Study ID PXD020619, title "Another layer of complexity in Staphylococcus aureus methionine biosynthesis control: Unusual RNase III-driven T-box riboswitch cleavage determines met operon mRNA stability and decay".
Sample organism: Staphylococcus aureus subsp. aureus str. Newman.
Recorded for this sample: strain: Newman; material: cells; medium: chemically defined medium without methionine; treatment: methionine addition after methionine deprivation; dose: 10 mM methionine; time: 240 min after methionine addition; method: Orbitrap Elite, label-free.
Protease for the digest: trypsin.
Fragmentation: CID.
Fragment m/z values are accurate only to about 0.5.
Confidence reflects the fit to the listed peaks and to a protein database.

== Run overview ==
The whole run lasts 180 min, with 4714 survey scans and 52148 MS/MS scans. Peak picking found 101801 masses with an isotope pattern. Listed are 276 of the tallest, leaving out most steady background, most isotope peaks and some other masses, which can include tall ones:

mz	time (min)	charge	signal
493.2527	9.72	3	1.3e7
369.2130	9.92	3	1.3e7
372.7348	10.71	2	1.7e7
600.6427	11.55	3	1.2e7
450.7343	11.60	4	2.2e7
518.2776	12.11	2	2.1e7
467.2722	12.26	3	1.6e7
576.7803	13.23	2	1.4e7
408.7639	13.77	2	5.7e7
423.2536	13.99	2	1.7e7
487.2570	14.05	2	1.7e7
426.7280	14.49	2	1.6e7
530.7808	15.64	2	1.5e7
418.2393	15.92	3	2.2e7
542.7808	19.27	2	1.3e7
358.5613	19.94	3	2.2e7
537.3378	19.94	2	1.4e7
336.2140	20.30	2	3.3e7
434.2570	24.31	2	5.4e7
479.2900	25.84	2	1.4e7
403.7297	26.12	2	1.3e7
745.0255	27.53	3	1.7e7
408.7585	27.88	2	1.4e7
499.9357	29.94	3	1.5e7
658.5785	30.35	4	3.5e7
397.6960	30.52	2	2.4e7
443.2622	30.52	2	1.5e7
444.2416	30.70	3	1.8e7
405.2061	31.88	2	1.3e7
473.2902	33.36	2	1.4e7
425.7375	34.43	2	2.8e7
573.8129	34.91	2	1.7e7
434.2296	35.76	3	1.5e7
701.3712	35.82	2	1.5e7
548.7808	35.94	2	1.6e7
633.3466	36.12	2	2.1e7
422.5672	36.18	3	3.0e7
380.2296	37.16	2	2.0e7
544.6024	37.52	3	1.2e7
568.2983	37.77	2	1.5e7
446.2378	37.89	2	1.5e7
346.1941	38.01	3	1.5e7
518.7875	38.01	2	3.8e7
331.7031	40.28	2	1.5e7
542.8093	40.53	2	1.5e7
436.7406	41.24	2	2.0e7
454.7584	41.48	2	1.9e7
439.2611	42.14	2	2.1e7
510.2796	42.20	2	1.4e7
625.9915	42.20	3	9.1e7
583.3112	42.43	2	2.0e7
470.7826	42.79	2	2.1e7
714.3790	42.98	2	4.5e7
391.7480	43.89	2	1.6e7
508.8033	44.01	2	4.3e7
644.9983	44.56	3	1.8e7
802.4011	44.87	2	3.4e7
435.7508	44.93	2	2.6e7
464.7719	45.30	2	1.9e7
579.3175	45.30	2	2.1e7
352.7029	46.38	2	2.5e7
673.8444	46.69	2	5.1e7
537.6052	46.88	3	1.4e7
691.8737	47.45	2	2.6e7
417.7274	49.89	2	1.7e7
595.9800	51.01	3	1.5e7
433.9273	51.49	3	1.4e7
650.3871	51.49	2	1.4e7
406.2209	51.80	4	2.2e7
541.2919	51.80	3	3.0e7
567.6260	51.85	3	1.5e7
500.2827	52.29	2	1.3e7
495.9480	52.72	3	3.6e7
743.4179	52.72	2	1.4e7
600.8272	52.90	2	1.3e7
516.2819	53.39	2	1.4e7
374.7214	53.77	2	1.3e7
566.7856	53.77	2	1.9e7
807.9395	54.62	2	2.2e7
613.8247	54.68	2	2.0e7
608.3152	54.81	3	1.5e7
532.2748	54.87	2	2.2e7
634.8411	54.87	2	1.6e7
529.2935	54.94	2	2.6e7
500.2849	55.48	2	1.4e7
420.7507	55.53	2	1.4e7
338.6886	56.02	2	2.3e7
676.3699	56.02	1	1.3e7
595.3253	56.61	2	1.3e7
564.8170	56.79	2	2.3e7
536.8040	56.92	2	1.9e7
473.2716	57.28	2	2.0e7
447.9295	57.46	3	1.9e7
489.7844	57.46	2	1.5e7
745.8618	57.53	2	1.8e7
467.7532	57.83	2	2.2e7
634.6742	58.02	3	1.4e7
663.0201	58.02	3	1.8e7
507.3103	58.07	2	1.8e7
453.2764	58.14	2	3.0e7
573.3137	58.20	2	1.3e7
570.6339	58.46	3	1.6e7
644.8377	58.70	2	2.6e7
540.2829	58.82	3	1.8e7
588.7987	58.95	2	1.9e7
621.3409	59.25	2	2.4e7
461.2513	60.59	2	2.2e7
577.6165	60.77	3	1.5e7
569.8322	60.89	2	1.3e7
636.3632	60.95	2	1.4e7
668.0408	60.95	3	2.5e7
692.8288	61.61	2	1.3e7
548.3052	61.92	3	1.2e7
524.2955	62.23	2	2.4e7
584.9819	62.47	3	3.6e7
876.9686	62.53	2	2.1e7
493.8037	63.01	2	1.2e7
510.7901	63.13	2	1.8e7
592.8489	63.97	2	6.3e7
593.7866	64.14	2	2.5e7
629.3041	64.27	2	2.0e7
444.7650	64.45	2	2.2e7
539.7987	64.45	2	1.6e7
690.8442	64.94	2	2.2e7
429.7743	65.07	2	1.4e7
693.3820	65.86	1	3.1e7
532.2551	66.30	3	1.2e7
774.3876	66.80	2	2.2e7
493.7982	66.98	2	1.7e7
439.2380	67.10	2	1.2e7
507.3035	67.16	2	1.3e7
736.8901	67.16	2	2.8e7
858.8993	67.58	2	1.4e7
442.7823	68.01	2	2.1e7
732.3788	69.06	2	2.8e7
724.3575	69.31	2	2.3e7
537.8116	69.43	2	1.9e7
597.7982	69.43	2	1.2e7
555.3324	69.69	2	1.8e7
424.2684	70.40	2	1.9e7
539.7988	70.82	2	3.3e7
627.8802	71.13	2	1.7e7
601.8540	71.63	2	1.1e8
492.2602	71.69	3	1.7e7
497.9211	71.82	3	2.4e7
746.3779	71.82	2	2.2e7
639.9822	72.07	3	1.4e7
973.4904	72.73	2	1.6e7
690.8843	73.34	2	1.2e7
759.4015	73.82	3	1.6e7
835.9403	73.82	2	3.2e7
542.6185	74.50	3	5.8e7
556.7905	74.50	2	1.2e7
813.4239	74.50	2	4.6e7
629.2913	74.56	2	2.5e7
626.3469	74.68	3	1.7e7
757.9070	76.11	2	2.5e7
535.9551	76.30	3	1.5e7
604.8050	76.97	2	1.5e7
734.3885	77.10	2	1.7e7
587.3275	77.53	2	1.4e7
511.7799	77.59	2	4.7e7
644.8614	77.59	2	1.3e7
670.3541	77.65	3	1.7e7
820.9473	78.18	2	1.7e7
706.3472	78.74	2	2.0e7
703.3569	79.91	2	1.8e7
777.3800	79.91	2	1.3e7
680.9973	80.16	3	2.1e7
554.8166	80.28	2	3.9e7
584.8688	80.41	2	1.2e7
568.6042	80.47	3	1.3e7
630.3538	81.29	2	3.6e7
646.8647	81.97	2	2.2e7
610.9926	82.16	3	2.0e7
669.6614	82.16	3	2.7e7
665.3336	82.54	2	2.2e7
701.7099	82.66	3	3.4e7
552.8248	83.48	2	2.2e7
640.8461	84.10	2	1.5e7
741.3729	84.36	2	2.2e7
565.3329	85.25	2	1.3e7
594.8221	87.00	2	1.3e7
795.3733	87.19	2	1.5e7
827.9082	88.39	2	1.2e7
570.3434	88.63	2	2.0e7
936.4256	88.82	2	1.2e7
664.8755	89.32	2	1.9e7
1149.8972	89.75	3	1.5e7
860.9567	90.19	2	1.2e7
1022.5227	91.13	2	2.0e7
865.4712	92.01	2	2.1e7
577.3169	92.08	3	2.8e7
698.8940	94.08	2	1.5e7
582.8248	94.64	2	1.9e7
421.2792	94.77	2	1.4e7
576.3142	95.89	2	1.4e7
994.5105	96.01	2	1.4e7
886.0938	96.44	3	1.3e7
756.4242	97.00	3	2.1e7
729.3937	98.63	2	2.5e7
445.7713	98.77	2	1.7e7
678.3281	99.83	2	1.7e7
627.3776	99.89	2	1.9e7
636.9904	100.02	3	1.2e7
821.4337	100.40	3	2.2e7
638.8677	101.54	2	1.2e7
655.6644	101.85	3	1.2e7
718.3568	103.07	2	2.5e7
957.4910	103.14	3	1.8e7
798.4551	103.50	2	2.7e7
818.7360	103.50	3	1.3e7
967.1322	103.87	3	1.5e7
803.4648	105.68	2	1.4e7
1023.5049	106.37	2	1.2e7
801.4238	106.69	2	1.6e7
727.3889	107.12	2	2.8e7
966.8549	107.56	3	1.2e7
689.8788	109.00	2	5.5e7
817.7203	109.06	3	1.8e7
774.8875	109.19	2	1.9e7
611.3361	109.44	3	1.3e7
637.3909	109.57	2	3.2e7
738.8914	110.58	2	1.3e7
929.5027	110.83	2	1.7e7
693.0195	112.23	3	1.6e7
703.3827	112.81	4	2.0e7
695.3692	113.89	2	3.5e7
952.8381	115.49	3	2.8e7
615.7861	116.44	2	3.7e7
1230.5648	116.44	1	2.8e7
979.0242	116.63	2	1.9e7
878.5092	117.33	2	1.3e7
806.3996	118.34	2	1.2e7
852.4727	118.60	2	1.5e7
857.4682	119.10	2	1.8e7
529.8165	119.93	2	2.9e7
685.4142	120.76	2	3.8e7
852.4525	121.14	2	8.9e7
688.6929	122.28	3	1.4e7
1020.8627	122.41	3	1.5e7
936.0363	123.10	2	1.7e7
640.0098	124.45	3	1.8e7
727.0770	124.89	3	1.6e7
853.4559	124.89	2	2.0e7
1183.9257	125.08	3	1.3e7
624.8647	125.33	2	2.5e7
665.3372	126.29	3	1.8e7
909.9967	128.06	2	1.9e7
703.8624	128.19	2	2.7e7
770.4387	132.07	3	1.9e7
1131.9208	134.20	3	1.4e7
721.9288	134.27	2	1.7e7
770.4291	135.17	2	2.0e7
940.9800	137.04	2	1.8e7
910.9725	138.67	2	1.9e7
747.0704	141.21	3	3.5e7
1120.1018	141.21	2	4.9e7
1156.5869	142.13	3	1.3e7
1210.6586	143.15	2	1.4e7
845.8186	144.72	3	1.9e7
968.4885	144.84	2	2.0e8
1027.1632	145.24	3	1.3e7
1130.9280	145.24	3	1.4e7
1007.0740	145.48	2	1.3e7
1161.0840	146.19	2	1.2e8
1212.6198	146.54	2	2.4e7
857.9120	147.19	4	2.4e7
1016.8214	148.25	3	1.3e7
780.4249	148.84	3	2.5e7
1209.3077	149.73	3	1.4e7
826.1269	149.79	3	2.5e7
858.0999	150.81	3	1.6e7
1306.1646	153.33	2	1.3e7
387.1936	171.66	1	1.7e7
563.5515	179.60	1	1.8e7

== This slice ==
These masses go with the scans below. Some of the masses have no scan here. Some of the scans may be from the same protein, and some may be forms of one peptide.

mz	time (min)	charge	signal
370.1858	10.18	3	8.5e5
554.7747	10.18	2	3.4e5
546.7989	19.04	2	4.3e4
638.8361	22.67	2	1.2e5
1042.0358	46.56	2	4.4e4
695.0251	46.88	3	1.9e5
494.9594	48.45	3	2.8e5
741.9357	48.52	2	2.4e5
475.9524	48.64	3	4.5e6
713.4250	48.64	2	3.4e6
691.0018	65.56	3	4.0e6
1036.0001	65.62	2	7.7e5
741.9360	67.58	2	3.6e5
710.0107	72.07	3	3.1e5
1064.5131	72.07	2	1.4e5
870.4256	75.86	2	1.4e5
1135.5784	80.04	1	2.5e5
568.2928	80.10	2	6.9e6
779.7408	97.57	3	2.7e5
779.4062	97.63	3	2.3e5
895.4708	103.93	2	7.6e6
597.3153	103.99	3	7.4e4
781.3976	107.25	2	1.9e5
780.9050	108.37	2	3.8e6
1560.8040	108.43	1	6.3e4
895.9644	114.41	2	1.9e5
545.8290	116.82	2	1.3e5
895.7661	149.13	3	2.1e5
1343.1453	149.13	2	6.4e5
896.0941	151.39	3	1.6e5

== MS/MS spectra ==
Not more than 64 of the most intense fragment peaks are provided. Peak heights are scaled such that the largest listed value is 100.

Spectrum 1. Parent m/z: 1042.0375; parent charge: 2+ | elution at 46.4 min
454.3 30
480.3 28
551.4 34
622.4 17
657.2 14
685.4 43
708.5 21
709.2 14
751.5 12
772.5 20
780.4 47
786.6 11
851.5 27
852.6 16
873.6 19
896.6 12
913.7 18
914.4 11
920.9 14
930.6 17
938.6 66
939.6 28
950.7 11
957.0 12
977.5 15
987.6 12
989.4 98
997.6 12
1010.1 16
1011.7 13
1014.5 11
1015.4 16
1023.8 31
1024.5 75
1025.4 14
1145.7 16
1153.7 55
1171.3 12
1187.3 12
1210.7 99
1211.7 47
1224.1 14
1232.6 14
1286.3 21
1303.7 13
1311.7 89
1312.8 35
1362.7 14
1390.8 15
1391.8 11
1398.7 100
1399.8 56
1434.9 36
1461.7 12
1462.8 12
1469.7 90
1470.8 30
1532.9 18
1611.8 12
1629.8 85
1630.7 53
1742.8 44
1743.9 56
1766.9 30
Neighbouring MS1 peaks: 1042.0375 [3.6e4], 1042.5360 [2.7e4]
Labelled peaks:
454.3  b4
480.3  y4
551.4  y5
622.4  y6
685.4  b6
772.5  b7
780.4  y8
851.5  y9
852.6  y9 iso1
873.6  b8
913.7  b9-NH3
930.6  b9
938.6  y10
939.6  y10 iso1
1145.7  b11
1153.7  y12
1210.7  y13
1211.7  y13 iso1
1232.6  b12
1303.7  b13
1311.7  y14
1312.8  y14 iso1
1390.8  b14
1391.8  b14 iso1
1398.7  y15
1399.8  y15 iso1
1461.7  b15
1462.8  b15 iso1
1469.7  y16
1470.8  y16 iso1
1532.9  b16
1611.8  y17-H2O
1629.8  y17
1630.7  y17 iso1
1742.8  y18
1743.9  y18 iso1
1766.9  b18
Proposed peptide: KIVIC(+57.02)ASTGNTSASAAAYAAR (prob. 99%)
Protein: Threonine synthase (thrC, A0A0H3KG89)

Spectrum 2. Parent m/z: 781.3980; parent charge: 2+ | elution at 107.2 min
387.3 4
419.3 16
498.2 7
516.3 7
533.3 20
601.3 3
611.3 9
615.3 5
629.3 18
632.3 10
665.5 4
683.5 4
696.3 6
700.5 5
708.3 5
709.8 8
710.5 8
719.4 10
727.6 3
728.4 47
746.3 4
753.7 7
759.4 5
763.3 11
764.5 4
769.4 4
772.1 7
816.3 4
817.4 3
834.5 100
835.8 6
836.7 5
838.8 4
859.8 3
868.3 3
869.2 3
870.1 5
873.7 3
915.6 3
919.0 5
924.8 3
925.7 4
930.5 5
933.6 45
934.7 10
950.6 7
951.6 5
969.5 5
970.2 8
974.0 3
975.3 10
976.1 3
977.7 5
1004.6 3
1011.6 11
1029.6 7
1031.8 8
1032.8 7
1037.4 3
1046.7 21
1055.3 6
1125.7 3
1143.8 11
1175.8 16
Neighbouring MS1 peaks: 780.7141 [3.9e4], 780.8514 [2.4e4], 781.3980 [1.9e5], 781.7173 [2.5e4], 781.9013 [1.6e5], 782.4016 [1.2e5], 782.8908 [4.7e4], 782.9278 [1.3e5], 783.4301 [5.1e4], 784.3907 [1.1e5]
Labelled peaks:
387.3  b4
419.3  y3
498.2  b5-H2O
533.3  y4
601.3  a6
611.3  b6-H2O
629.3  b6
632.3  y5
709.8  y12++
719.4  y6
728.4  b7
834.5  y7
915.6  y8-H2O
930.5  b9
933.6  y8
934.7  y8 iso1
1011.6  b10-H2O
1046.7  y9
1125.7  b11-H2O
1175.8  y10
Proposed peptide: SGEIELVN(+0.98)SVNPFR (prob. 99%)
Protein: Threonine synthase (thrC, A0A0H3KG89)

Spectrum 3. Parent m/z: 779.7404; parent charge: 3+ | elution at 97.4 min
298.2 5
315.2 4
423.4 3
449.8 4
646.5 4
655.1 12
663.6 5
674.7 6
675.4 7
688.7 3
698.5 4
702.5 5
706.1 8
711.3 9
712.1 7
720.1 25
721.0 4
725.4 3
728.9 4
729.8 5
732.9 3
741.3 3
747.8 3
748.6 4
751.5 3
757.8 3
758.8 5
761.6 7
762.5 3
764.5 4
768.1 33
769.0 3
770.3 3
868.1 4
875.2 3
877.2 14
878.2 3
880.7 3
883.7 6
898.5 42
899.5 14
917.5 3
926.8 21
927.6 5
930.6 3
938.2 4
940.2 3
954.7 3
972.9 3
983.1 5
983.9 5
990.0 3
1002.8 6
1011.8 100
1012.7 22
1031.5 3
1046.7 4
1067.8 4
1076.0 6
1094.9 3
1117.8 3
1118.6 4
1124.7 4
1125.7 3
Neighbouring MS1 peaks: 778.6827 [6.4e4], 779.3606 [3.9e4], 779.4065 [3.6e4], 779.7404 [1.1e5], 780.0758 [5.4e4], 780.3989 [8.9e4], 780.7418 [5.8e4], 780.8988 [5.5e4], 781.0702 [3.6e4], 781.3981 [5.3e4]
Labelled peaks:
315.2  b2
663.6  b11++
702.5  y6
711.3  b12-H2O++
720.1  b12++
768.1  b13++
875.2  b15++
877.2  y15++
898.5  y8
899.5  y8 iso1
926.8  y16++
1011.8  y9 or y18++
1117.8  b9
Proposed peptide: WQGLVEEFKAHLPVNENTPK picked at isotope +1 (prob. 80%) or WQGLVEEFKAHLPVN(+0.98)ENTPK (prob. 10%) or WQGLVEEFKAHLPVNEN(+0.98)TPK (prob. 5%)
Protein: Threonine synthase (thrC, A0A0H3KG89)

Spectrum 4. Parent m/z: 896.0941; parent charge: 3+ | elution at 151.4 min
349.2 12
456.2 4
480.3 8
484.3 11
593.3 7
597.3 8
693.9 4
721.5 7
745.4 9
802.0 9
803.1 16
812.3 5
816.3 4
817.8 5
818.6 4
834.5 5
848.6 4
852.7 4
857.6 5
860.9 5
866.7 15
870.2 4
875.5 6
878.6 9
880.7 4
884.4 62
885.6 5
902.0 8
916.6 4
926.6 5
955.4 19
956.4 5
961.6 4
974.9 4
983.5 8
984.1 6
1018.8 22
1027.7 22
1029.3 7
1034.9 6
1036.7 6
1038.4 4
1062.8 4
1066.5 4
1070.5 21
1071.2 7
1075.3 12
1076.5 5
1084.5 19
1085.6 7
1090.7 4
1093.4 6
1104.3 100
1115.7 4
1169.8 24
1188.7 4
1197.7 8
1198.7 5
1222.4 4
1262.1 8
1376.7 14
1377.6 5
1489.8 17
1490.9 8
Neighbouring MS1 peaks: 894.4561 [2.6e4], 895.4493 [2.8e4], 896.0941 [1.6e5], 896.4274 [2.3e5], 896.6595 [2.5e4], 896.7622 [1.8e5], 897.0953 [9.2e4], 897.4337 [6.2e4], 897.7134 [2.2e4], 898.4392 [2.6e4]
Labelled peaks:
349.2  y3
480.3  y4
484.3  b5-H2O
593.3  y5
597.3  b6-H2O
721.5  y6
745.4  b14++
802.0  b15++
857.6  b16-H2O++
866.7  b16++
884.4  y7
885.6  y7 iso1
902.0  b17++
916.6  b9
955.4  y8
956.4  y8 iso1
983.5  b18++
1027.7  y18-H2O++
1036.7  y18++
1066.5  y9-H2O
1084.5  y9
1085.6  y9 iso1
1093.4  y19++
1104.3  b20++
1169.8  b21++ or y21-NH3++
1197.7  y10
1198.7  y10 iso1
1376.7  b13
1377.6  b13 iso1
1489.8  b14
1490.9  b14 iso1
Proposed peptide: ESN(+0.98)GLIDSVTDDEILEAYQLMTTK (prob. 90%)
Protein: Threonine synthase (thrC, A0A0H3KG89)

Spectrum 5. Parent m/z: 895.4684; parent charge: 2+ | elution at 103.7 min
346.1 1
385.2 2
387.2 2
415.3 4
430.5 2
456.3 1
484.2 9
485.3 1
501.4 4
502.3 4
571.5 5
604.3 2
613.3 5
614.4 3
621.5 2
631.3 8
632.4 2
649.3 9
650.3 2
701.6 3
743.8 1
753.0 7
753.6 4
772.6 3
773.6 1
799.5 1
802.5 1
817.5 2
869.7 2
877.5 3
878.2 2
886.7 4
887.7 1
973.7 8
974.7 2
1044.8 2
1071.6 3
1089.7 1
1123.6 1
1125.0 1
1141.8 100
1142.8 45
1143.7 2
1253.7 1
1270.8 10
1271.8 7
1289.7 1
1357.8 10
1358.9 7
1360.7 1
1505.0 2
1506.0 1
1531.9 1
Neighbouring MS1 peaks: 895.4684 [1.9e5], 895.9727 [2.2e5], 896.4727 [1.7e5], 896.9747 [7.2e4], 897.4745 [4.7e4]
Labelled peaks:
415.3  b4-H2O
501.4  y5
502.3  b5-H2O
571.5  y12++
631.3  b6-H2O
632.4  b6-H2O iso1
649.3  b6
650.3  b6 iso1
701.6  y7
753.0  y15++
772.6  y8
773.6  y8 iso1
817.5  b8
869.7  y9-NH3
973.7  y10
974.7  y10 iso1
1071.6  b11-H2O
1141.8  y12
1142.8  y12 iso1
1270.8  y13
1289.7  b13
1357.8  y14
1358.9  y14 iso1
1360.7  b14
1505.0  y15
1506.0  y15 iso1
Proposed peptide: EGVFSEPASNASIAGLIK (prob. 99%)
Protein: Threonine synthase (thrC, A0A0H3KG89)

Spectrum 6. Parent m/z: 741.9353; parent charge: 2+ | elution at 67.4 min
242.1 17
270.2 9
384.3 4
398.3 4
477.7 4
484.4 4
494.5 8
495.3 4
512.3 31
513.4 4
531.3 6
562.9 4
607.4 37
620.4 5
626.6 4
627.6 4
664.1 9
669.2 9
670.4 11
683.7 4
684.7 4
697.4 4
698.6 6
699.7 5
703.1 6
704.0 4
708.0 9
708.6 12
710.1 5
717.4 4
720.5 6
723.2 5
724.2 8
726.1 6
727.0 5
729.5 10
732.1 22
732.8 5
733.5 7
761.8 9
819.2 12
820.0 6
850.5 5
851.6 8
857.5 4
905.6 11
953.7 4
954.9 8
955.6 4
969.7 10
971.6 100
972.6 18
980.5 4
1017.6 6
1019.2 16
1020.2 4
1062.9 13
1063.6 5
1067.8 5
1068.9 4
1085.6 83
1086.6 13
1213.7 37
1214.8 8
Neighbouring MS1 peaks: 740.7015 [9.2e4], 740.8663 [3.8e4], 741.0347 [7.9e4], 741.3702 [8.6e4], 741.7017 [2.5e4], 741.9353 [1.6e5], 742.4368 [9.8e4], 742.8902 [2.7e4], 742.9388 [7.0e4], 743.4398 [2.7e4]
Labelled peaks:
242.1  a2
270.2  b2
398.3  b3
484.4  a4
494.5  b4-H2O
512.3  b4
531.3  y5
607.4  y11++
664.1  y12++
720.5  b6-H2O
857.5  y8-NH3
971.6  y9
972.6  y9 iso1
1085.6  y10
1086.6  y10 iso1
1213.7  y11
1214.8  y11 iso1
Proposed peptide: (+57.02)-VIKNPETIATAIR (prob. 85%) or something unlisted (prob. 15%)
Protein: Threonine synthase (thrC, A0A0H3KG89)

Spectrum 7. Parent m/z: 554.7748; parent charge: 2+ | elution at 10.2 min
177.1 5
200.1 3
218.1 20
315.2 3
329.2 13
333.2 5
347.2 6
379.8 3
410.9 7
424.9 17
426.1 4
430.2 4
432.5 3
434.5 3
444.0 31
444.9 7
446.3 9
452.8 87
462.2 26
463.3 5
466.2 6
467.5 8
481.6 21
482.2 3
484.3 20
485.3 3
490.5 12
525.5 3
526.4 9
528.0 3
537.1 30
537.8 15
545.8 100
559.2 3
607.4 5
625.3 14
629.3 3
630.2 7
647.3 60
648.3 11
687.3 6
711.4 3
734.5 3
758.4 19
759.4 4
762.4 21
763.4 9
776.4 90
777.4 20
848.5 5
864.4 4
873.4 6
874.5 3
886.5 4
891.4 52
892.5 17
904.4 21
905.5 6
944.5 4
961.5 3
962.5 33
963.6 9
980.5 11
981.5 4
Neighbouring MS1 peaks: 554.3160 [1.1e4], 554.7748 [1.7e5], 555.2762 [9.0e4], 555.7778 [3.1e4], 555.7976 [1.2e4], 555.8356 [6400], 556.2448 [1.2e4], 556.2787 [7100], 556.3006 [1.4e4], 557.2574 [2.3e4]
Labelled peaks:
177.1  a2
200.1  y2-H2O
218.1  y2
315.2  b3-H2O
329.2  y3-H2O
333.2  b3
347.2  y3
446.3  b7++
452.8  y7++
462.2  b4
463.3  b4 iso1
466.2  y4-H2O
484.3  y4
485.3  y4 iso1
526.4  y8++
545.8  p-H2O++
607.4  b5-H2O
625.3  b5
629.3  y5-H2O
630.2  y5-NH3
647.3  y5
648.3  y5 iso1
758.4  y6-H2O
762.4  b6
763.4  b6 iso1
776.4  y6
777.4  y6 iso1
873.4  b7-H2O
886.5  y7-H2O
891.4  b7
892.5  b7 iso1
904.4  y7
905.5  y7 iso1
944.5  b8-H2O
962.5  b8
963.6  b8 iso1
Proposed peptide: GFKEYHEAK (prob. 99%)
Protein: Threonine synthase (thrC, A0A0H3KG89)

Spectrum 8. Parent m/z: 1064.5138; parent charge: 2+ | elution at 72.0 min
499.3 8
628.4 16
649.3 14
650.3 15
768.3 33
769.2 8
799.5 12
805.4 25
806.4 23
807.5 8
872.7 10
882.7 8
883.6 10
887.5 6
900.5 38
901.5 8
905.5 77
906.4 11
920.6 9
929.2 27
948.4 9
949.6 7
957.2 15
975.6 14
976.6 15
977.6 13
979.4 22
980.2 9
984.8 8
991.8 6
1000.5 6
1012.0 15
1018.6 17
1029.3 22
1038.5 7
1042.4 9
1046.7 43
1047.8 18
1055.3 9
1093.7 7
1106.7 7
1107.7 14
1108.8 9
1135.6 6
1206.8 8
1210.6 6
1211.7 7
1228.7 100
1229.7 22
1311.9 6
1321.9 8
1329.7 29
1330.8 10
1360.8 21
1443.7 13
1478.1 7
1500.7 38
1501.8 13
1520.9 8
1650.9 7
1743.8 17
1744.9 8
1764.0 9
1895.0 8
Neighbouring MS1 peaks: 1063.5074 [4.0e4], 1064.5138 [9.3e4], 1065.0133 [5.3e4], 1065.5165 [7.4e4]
Labelled peaks:
499.3  b4
628.4  b5
768.3  y6
769.2  y6 iso1
799.5  b7
872.7  y15++
883.6  b8-NH3
887.5  y7-H2O
900.5  b8
901.5  b8 iso1
905.5  y7
906.4  y7 iso1
929.2  y16++
979.4  y17++ or b9-H2O
1000.5  y8-H2O
1018.6  y8
1093.7  b10-NH3
1206.8  b11-NH3
1210.6  y10-H2O
1211.7  y10-NH3
1228.7  y10
1229.7  y10 iso1
1329.7  y11
1330.8  y11 iso1
1360.8  b12
1443.7  y12
1500.7  y13
1501.8  y13 iso1
1520.9  b13
1743.8  y15
1744.9  y15 iso1
1764.0  b15
1895.0  b16
Proposed peptide: (+57.02)-LTLNEGNTPLIHC(+57.02)ENMSK (prob. 75%) or something unlisted (prob. 25%)
Protein: Threonine synthase (thrC, A0A0H3KG89), if the peptide is right

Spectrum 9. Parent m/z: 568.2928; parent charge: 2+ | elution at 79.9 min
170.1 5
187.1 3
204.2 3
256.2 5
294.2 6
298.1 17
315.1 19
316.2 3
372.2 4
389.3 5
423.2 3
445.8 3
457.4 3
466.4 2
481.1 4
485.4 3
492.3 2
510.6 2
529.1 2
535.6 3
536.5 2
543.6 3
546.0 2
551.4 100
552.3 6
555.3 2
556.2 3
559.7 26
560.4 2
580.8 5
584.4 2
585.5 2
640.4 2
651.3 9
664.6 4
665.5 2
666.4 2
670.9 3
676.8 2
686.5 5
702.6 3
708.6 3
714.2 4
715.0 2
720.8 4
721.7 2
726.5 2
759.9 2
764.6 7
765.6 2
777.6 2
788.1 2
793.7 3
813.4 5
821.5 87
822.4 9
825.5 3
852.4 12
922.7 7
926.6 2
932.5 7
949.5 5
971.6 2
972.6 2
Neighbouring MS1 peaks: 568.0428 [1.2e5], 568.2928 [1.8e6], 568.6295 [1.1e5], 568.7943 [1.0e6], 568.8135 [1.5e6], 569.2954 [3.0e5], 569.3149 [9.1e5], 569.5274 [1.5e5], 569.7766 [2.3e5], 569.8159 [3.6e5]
Labelled peaks:
294.2  y2
298.1  b2-NH3
315.1  b2
372.2  b3
423.2  y3
485.4  b4
584.4  b5
651.3  y5
764.6  y6
765.6  y6 iso1
821.5  y7
822.4  y7 iso1
932.5  y8-NH3
949.5  y8
Proposed peptide: WQGLVEEFK (prob. 99%)
Protein: Threonine synthase (thrC, A0A0H3KG89)

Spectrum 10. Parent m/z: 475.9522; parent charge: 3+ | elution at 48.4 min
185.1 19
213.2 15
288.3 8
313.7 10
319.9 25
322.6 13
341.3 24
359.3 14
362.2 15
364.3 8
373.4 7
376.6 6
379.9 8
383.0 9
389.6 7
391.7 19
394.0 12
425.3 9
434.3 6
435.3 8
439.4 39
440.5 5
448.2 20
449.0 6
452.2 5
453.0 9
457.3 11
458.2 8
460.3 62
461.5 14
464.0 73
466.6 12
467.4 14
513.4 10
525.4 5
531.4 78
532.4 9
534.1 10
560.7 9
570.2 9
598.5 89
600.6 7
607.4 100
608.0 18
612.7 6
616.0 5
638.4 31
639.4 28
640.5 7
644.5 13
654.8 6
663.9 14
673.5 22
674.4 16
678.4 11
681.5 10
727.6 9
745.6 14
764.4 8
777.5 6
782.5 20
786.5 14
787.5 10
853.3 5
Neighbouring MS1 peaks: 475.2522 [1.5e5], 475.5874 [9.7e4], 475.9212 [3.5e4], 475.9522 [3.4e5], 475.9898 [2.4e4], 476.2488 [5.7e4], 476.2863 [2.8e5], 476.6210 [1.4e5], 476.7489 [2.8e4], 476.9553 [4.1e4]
Compared with scan 6, the neutral mass is about 57.02 Da lighter. The peaks in common include that scan's y5, y11++ and y12++. Shifted by that mass: scan 6's b2 to 213.2.
Labelled peaks:
213.2  b2
288.3  y2
341.3  b3 or b6++
359.3  y3
364.3  y7-H2O++
373.4  y7++
391.7  b7++
439.4  b8-H2O++
460.3  y4
461.5  y4 iso1
525.4  b10-H2O++
531.4  y5
532.4  y5 iso1
570.2  b11++
598.5  y11-H2O++
607.4  y11++
644.5  y6
663.9  y12++
681.5  b6
745.6  y7
782.5  b7
Proposed peptide: VIKNPETIATAIR (prob. 99%)
Protein: Threonine synthase (thrC, A0A0H3KG89)

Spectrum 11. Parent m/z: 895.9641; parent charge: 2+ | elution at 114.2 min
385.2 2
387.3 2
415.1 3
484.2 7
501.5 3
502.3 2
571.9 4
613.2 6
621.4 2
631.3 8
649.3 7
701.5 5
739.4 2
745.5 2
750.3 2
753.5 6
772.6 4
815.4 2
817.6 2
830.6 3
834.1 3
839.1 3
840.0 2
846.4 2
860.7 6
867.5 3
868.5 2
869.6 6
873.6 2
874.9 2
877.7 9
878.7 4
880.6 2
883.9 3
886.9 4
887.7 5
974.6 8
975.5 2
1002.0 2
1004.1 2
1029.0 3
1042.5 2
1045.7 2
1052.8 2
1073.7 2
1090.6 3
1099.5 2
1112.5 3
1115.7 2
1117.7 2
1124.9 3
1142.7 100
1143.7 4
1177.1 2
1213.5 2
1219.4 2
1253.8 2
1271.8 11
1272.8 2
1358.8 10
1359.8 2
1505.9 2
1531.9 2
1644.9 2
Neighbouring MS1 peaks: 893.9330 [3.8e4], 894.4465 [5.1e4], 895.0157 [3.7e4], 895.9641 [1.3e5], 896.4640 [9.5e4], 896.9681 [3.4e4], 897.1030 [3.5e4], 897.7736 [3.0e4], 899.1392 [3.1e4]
Relative to scan 5, this peptide measures about 0.99 Da heavier. Recurring here: that scan's b6, b8, y5, y7, y8 and y12++.
Labelled peaks:
415.1  b4-H2O
501.5  y5
571.9  y12++
631.3  b6-H2O
649.3  b6
701.5  y7
753.5  y15++
772.6  y8
817.6  b8
869.6  y9-H2O
974.6  y10
975.5  y10 iso1
1045.7  y11
1090.6  b11
1142.7  y12
1143.7  y12 iso1
1271.8  y13
1358.8  y14
1359.8  y14 iso1
1531.9  b16
Proposed peptide: EGVFSEPASN(+0.98)ASIAGLIK (prob. 95%)
Protein: Threonine synthase (thrC, A0A0H3KG89)

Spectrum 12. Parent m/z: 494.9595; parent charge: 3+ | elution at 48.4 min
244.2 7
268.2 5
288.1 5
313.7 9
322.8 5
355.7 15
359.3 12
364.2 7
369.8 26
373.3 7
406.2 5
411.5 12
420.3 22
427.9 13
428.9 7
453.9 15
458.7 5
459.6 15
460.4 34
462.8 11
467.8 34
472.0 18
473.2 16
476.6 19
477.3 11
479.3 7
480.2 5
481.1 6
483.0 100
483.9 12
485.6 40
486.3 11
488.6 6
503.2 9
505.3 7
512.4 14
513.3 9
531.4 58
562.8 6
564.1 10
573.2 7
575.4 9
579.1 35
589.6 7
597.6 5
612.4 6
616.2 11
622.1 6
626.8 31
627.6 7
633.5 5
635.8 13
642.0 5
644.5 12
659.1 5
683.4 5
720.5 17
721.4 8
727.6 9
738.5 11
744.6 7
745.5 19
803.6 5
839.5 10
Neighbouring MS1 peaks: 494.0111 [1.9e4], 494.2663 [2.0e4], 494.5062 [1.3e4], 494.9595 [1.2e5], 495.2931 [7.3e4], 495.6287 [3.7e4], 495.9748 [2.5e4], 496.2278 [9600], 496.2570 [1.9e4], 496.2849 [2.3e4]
Compared with scan 10, this peptide measures about 57.02 Da heavier. Shared peaks include scan 10's y3, y4, y5, y6, y7 and y7++. Moved by the same mass, divided by the ion's charge: scan 10's b6 to 738.5, b7 to 839.5, b7++ to 420.3, y11++ to 635.8.
Labelled peaks:
322.8  y6++
359.3  y3
369.8  b6++
373.3  y7++
411.5  b7-H2O++
420.3  b7++
460.4  y4
467.8  b8-H2O++
512.4  b4 or b9++
531.4  y5
562.8  b10++
635.8  y11++
644.5  y6
720.5  b6-H2O
738.5  b6
745.5  y7
839.5  b7
Proposed peptide: VIK(+57.02)NPETIATAIR (prob. 60%) or (+57.02)-VIKNPETIATAIR (prob. 10%) or VIKNPE(+57.02)TIATAIR (prob. 5%) or something unlisted (prob. 25%)
Protein: Threonine synthase (thrC, A0A0H3KG89), if the peptide is right

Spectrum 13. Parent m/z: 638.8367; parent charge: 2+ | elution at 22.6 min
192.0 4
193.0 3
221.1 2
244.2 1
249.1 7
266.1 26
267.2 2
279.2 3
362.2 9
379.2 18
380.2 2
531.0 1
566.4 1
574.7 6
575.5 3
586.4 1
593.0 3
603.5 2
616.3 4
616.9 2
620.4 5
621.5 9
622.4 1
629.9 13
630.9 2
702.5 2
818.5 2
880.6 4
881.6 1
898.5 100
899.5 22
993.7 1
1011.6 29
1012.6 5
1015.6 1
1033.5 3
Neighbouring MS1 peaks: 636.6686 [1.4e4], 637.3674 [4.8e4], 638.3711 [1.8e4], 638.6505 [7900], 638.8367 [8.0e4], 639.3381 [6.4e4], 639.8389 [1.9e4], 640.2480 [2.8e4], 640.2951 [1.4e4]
Labelled peaks:
244.2  y2
249.1  b2-NH3
266.1  b2
362.2  b3-NH3
379.2  b3
380.2  b3 iso1
574.7  y10++
575.5  b5
629.9  p-H2O++
818.5  b7
880.6  y8-H2O
898.5  y8
899.5  y8 iso1
1011.6  y9
1012.6  y9 iso1
1033.5  b9
Proposed peptide: (+57.02)-AHLPVNENTPK (prob. 45%) or AH(+57.02)LPVNENTPK (prob. 25%) or something unlisted (prob. 30%)
Protein: Threonine synthase (thrC, A0A0H3KG89), if the peptide is right

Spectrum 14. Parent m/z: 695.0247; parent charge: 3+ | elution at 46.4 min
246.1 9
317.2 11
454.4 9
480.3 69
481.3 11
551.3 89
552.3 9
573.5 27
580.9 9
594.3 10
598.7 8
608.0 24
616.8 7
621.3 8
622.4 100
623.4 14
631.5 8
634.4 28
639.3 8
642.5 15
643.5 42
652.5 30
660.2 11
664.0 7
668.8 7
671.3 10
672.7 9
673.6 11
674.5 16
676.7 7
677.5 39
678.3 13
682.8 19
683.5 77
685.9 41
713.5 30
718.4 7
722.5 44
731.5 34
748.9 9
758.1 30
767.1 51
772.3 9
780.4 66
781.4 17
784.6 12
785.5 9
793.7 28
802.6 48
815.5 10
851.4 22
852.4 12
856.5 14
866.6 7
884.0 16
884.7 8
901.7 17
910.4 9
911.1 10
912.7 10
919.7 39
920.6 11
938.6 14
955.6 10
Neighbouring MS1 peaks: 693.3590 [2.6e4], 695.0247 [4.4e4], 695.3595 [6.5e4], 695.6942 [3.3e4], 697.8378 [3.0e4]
Same neutral mass as scan 1, at another charge and at about the same time. Shared peaks include scan 1's b4, y4, y5, y6, y8, y9 and y10.
Labelled peaks:
246.1  y2
317.2  y3
454.4  b4
480.3  y4
481.3  y4 iso1
551.3  y5
552.3  y5 iso1
573.5  b11++
608.0  b12-H2O++
616.8  b12++
622.4  y6
623.4  y6 iso1
643.5  b13-H2O++
652.5  b13++
722.5  b15-H2O++
731.5  b15++
767.1  b16++
780.4  y8
781.4  y8 iso1
802.6  b17++
815.5  y17++
851.4  y9
852.4  y9 iso1
856.5  b8-NH3
884.0  b18++
910.4  b19-H2O++
919.7  b19++
938.6  y10
Proposed peptide: KIVIC(+57.02)ASTGNTSASAAAYAAR (prob. 99%)
Protein: Threonine synthase (thrC, A0A0H3KG89)

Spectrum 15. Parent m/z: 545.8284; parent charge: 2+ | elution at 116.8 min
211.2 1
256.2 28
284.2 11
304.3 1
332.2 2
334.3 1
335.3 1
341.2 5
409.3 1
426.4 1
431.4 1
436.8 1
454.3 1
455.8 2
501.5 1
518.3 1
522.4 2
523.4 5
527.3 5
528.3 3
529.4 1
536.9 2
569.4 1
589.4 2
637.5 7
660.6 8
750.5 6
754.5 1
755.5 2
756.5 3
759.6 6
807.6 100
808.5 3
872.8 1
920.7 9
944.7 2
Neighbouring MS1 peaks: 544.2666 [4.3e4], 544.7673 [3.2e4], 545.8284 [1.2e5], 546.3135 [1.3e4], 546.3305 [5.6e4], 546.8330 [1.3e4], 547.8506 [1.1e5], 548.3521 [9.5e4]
Labelled peaks:
256.2  a2
284.2  b2
341.2  b3
409.3  y3
522.4  y4
536.9  p-H2O++
569.4  b5
637.5  y5
750.5  y6
807.6  y7
808.5  y7 iso1
920.7  y8
944.7  b8
Proposed peptide: (+57.02)-ILGIDLYVK (prob. 85%) or something unlisted (prob. 15%)
Protein: Threonine synthase (thrC, A0A0H3KG89)

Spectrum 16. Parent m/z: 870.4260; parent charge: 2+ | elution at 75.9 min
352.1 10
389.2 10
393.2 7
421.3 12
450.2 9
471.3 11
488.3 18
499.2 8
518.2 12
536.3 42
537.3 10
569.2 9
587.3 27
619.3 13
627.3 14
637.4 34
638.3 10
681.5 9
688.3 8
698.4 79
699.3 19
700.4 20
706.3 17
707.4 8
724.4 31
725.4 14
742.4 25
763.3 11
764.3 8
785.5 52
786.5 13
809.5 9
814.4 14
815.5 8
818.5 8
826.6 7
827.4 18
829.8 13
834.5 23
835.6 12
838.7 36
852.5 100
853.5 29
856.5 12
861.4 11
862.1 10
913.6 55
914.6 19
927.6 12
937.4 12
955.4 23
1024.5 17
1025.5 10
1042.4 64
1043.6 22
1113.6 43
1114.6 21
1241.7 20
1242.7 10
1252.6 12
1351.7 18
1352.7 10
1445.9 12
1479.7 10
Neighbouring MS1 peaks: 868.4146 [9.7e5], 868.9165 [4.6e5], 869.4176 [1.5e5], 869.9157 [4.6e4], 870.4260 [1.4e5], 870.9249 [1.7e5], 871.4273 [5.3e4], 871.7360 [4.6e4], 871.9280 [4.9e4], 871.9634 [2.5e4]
Labelled peaks:
352.1  b3
389.2  y3
471.3  a4 or y4-NH3
488.3  y4
499.2  b4
627.3  b5
698.4  y6
699.3  y6 iso1
785.5  y7
786.5  y7 iso1
827.4  b7
856.5  y8
861.4  p-H2O++
913.6  y9
914.6  y9 iso1
937.4  b9-H2O
955.4  b9
1024.5  b10-H2O
1042.4  b10 or y10
1113.6  y11
1114.6  y11 iso1
1241.7  y12
1242.7  y12 iso1
1252.6  b12
1351.7  b13
1352.7  b13 iso1
1479.7  b14
Proposed peptide: M(+15.99)FGFQAEGASPIVQNK (prob. 99%)
Protein: Threonine synthase (thrC, A0A0H3KG89)

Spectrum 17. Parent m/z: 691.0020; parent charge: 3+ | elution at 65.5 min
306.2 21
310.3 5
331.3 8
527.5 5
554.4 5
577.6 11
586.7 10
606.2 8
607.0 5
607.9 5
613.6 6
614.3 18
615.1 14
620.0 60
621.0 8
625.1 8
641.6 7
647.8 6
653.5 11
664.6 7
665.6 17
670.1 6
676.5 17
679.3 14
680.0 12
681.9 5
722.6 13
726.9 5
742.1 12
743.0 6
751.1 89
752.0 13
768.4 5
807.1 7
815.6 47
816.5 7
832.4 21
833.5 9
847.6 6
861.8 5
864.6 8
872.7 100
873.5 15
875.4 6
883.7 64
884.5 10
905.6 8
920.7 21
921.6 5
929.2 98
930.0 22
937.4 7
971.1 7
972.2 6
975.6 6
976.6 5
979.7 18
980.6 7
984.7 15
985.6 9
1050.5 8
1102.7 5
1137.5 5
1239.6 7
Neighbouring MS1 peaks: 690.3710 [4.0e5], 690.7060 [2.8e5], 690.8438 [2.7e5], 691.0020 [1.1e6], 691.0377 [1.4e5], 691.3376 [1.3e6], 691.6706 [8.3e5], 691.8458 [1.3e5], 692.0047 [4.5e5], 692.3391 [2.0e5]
Labelled peaks:
527.5  b10++
620.0  y16+++
653.5  y17+++
665.6  y11++
722.6  y12++
751.1  y13++
768.4  y6
815.6  y14++
872.7  y15++
929.2  y16++
979.7  y17++
Proposed peptide: LTLNEGNTPLIHC(+57.02)ENMSK (prob. 99%)
Protein: Threonine synthase (thrC, A0A0H3KG89)

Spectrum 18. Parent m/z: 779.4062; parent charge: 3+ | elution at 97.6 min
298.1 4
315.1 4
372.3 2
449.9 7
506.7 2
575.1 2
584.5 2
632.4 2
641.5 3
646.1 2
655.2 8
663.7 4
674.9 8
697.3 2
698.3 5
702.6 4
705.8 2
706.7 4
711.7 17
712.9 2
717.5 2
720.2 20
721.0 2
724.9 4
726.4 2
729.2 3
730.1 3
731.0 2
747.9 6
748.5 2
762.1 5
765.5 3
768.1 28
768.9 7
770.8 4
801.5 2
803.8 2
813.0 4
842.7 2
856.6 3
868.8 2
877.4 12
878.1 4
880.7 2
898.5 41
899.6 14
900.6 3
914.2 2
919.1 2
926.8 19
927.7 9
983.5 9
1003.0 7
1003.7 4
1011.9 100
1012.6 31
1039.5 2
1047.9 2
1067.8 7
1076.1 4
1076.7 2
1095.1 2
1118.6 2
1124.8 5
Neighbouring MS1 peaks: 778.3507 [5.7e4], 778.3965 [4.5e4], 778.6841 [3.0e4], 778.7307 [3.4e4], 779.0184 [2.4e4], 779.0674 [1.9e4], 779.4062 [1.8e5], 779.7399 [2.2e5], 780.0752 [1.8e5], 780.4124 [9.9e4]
Labelled peaks:
372.3  b3
575.1  y10++
584.5  b5
663.7  b11++
702.6  y6
720.2  b12++
801.5  y7
842.7  b7
877.4  y15++
898.5  y8
899.6  y8 iso1
926.8  y16++
983.5  y17++
1011.9  y9 or y18++
Proposed peptide: WQGLVEEFKAHLPVNENTPK (prob. 99%)
Protein: Threonine synthase (thrC, A0A0H3KG89)

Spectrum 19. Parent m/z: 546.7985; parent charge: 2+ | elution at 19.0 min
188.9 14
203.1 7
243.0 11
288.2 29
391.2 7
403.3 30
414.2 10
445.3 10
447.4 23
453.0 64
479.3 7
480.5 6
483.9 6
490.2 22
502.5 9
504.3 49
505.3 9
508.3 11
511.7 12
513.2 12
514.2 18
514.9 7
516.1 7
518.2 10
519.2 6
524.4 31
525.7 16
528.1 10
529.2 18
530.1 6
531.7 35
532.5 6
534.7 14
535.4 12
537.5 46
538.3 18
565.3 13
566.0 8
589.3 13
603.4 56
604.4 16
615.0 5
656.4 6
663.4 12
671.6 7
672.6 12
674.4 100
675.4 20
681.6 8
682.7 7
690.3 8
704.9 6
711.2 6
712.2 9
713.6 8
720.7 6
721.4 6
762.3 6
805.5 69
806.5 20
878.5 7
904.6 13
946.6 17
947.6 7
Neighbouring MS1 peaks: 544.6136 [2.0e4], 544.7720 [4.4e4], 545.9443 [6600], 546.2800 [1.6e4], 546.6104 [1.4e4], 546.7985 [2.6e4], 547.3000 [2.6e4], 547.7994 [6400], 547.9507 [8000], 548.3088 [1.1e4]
Labelled peaks:
288.2  b3
391.2  a4
403.3  y3
453.0  y8++
490.2  b5
504.3  y4
505.3  y4 iso1
537.5  p-H2O++
589.3  b6
603.4  y5
604.4  y5 iso1
656.4  y6-H2O
674.4  y6
675.4  y6 iso1
690.3  b7
805.5  y7
806.5  y7 iso1
904.6  y8
946.6  b9
947.6  b9 iso1
Proposed peptide: GMVMAVTK(+57.02)AK (prob. 70%) or something unlisted (prob. 30%)
Protein: Threonine synthase (thrC, A0A0H3KG89), if the peptide is right

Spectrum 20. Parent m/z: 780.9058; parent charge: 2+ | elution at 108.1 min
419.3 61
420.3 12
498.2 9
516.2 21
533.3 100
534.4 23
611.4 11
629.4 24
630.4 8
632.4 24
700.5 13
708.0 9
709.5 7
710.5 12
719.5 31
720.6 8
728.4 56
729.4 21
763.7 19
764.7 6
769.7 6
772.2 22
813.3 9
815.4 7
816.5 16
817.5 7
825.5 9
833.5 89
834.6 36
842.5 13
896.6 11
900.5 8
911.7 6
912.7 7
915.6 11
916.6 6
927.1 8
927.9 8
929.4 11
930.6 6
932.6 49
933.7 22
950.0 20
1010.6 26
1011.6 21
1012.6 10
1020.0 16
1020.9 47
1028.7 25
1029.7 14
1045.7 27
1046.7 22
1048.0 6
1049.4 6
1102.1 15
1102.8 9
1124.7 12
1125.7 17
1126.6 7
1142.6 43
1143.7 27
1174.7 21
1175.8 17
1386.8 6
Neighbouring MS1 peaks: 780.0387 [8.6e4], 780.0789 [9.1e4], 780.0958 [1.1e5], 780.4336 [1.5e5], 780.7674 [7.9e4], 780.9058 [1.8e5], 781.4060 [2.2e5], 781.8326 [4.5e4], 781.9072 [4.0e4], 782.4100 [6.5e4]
Compared with scan 2, the neutral mass is about 0.98 Da lighter. Recurring here: scan 2's b6, b7, y3, y4, y5 and y6.
Labelled peaks:
419.3  y3
420.3  y3 iso1
498.2  b5-H2O
516.2  b5
533.3  y4
534.4  y4 iso1
611.4  b6-H2O
629.4  b6
630.4  b6 iso1
632.4  y5
710.5  b7-H2O
719.5  y6
720.6  y6 iso1
728.4  b7
729.4  b7 iso1
772.2  p-H2O++
815.4  y7-H2O
825.5  b8-NH3
833.5  y7
834.6  y7 iso1
842.5  b8
929.4  b9
930.6  b9 iso1
932.6  y8
933.7  y8 iso1
1010.6  b10-H2O
1028.7  b10 or y9-NH3
1045.7  y9
1046.7  y9 iso1
1124.7  b11-H2O
1142.6  b11
1143.7  b11 iso1
1174.7  y10
1175.8  y10 iso1
1386.8  b13
Proposed peptide: SGEIELVNSVNPFR (prob. 99%)
Protein: Threonine synthase (thrC, A0A0H3KG89)

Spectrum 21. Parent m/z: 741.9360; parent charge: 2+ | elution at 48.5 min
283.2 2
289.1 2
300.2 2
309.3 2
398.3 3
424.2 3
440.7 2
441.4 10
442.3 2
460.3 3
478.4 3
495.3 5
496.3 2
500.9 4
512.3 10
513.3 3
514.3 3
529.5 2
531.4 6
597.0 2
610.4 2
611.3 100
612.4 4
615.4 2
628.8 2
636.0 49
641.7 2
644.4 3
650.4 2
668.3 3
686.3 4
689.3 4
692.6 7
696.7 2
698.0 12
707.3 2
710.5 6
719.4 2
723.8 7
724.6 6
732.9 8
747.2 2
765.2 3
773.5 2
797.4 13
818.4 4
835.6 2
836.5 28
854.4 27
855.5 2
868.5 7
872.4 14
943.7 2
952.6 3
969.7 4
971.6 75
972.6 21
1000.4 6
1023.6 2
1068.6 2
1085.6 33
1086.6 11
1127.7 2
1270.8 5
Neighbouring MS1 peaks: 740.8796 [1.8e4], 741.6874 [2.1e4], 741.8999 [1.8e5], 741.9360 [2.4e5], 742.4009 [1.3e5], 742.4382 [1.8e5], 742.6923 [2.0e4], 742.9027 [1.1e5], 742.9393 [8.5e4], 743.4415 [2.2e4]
The same precursor as scan 6, but 19 min earlier. A modification may sit on another residue here, which would move the fragments between the two sites. The peaks in common include that scan's b3, b4, y5, y9 and y10.
Labelled peaks:
398.3  b3
460.3  y4
495.3  b4-NH3
496.3  b4-NH3 iso1
512.3  b4
514.3  y5-NH3
531.4  y5
636.0  y11++
644.4  y6
710.5  a6
732.9  p-H2O++
952.6  b8
971.6  y9
972.6  y9 iso1
1023.6  b9
1085.6  y10
1086.6  y10 iso1
1270.8  y11
Proposed peptide: VIK(+57.02)NPETIATAIR (prob. 90%)
Protein: Threonine synthase (thrC, A0A0H3KG89)

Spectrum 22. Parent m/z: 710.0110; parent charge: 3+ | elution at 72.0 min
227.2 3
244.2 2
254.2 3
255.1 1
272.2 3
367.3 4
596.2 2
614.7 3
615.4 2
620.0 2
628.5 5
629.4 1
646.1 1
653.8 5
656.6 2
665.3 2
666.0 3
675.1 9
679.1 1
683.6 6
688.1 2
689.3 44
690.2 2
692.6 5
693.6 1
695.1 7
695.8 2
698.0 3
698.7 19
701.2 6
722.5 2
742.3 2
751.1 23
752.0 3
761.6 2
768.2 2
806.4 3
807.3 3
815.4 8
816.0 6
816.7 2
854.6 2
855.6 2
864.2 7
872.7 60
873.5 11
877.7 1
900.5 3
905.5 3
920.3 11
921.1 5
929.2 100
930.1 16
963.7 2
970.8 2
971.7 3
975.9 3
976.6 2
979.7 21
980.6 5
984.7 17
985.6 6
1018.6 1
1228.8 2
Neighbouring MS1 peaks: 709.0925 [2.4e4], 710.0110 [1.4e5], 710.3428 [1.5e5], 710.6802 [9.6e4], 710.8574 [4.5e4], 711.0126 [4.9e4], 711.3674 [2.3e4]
Against scan 17, this peptide measures about 57.03 Da heavier. The peaks in common include that scan's y11++, y12++, y13++, y14++, y15++, y16++ and y17++.
Labelled peaks:
254.2  b2-H2O
272.2  b2
367.3  b3-H2O
614.7  y10++
628.5  b5
629.4  b5 iso1
665.3  y11++
722.5  y12++
751.1  y13++
806.4  y14-H2O++
815.4  y14++
872.7  y15++
900.5  b8
905.5  y7
920.3  y16-H2O++ or y16-NH3++
929.2  y16++
979.7  y17++
Proposed peptide: (+57.02)-LTLNEGNTPLIHC(+57.02)ENMSK (prob. 70%) or something unlisted (prob. 30%)
Protein: Threonine synthase (thrC, A0A0H3KG89), if the peptide is right

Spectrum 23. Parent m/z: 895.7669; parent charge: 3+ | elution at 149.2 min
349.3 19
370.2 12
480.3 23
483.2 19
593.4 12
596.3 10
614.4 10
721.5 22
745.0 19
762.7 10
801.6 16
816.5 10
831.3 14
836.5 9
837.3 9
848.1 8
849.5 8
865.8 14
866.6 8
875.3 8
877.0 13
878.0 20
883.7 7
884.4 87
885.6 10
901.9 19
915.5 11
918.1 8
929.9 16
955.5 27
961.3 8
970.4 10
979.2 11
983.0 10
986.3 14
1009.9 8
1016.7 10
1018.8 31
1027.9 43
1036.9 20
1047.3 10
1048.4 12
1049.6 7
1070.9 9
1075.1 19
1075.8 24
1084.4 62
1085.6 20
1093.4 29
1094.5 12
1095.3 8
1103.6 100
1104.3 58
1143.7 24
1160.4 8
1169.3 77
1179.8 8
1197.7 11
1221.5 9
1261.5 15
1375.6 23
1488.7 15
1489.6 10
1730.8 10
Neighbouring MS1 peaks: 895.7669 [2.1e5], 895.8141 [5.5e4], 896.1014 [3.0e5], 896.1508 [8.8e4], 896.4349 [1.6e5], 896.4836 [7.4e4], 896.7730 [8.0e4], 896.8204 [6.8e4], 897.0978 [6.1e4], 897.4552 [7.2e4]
Against scan 4, the neutral mass is about 0.98 Da lighter. The peaks in common include scan 4's y5, y6, y7, y8, y9, y10, y18++ and y19++.
Labelled peaks:
349.3  y3
370.2  b4-H2O
480.3  y4
483.2  b5-H2O
593.4  y5
596.3  b6-H2O
614.4  b6
721.5  y6
745.0  b14++
801.6  b15++
816.5  b8
865.8  b16++
877.0  y15-H2O++
884.4  y7
901.9  b17++
915.5  b9
955.5  y8
979.2  y17++
983.0  b18++
1036.9  y18++
1047.3  b19++
1084.4  y9
1085.6  y9 iso1
1093.4  y19++
1103.6  b20++
1169.3  b21++
1197.7  y10
1375.6  b13
1488.7  b14
1489.6  b14 iso1
1730.8  b16
Proposed peptide: ESNGLIDSVTDDEILEAYQLMTTK (prob. 99%)
Protein: Threonine synthase (thrC, A0A0H3KG89)

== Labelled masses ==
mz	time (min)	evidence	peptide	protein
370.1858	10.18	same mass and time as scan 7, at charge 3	GFKEYHEAK	thrC
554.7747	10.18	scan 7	GFKEYHEAK	thrC
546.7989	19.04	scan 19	GMVMAVTK(+57.02)AK (uncertain)	thrC, if the peptide is right
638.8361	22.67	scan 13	(+57.02)-AHLPVNENTPK (only a guess)	thrC, if the peptide is right
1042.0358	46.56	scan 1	KIVIC(+57.02)ASTGNTSASAAAYAAR	thrC
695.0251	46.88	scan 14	KIVIC(+57.02)ASTGNTSASAAAYAAR	thrC
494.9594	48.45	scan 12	VIK(+57.02)NPETIATAIR (uncertain)	thrC, if the peptide is right
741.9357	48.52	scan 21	VIK(+57.02)NPETIATAIR	thrC
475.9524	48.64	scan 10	VIKNPETIATAIR	thrC
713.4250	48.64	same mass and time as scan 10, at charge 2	VIKNPETIATAIR	thrC
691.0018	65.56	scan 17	LTLNEGNTPLIHC(+57.02)ENMSK	thrC
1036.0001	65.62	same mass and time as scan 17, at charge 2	LTLNEGNTPLIHC(+57.02)ENMSK	thrC
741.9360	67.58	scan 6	(+57.02)-VIKNPETIATAIR	thrC
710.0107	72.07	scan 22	(+57.02)-LTLNEGNTPLIHC(+57.02)ENMSK (uncertain)	thrC, if the peptide is right
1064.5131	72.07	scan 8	(+57.02)-LTLNEGNTPLIHC(+57.02)ENMSK (uncertain)	thrC, if the peptide is right
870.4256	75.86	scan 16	M(+15.99)FGFQAEGASPIVQNK	thrC
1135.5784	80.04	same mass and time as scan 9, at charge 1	WQGLVEEFK	thrC
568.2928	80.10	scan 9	WQGLVEEFK	thrC
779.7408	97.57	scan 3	WQGLVEEFKAHLPVNENTPK picked at isotope +1 (uncertain)	thrC
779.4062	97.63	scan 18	WQGLVEEFKAHLPVNENTPK	thrC
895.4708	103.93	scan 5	EGVFSEPASNASIAGLIK	thrC
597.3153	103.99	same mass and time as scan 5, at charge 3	EGVFSEPASNASIAGLIK	thrC
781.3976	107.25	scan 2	SGEIELVN(+0.98)SVNPFR	thrC
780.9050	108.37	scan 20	SGEIELVNSVNPFR	thrC
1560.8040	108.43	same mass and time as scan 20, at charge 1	SGEIELVNSVNPFR	thrC
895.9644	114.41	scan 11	EGVFSEPASN(+0.98)ASIAGLIK	thrC
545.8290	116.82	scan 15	(+57.02)-ILGIDLYVK	thrC
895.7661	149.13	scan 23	ESNGLIDSVTDDEILEAYQLMTTK	thrC
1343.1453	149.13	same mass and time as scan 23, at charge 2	ESNGLIDSVTDDEILEAYQLMTTK	thrC
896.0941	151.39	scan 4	ESN(+0.98)GLIDSVTDDEILEAYQLMTTK	thrC

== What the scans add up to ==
- Scans 1, 2, 3, 4, 5, 6, 7, 9, 10, 11, 14, 15, 16, 17, 18, 20, 21 and 23: 11 peptides of Threonine synthase (thrC, A0A0H3KG89). These scans cover residues 4-50, 78-98, 147-160, 199-207, 214-242 and 258-299 of its 353 residues. Scans 8, 12, 13, 19 and 22 may belong here too.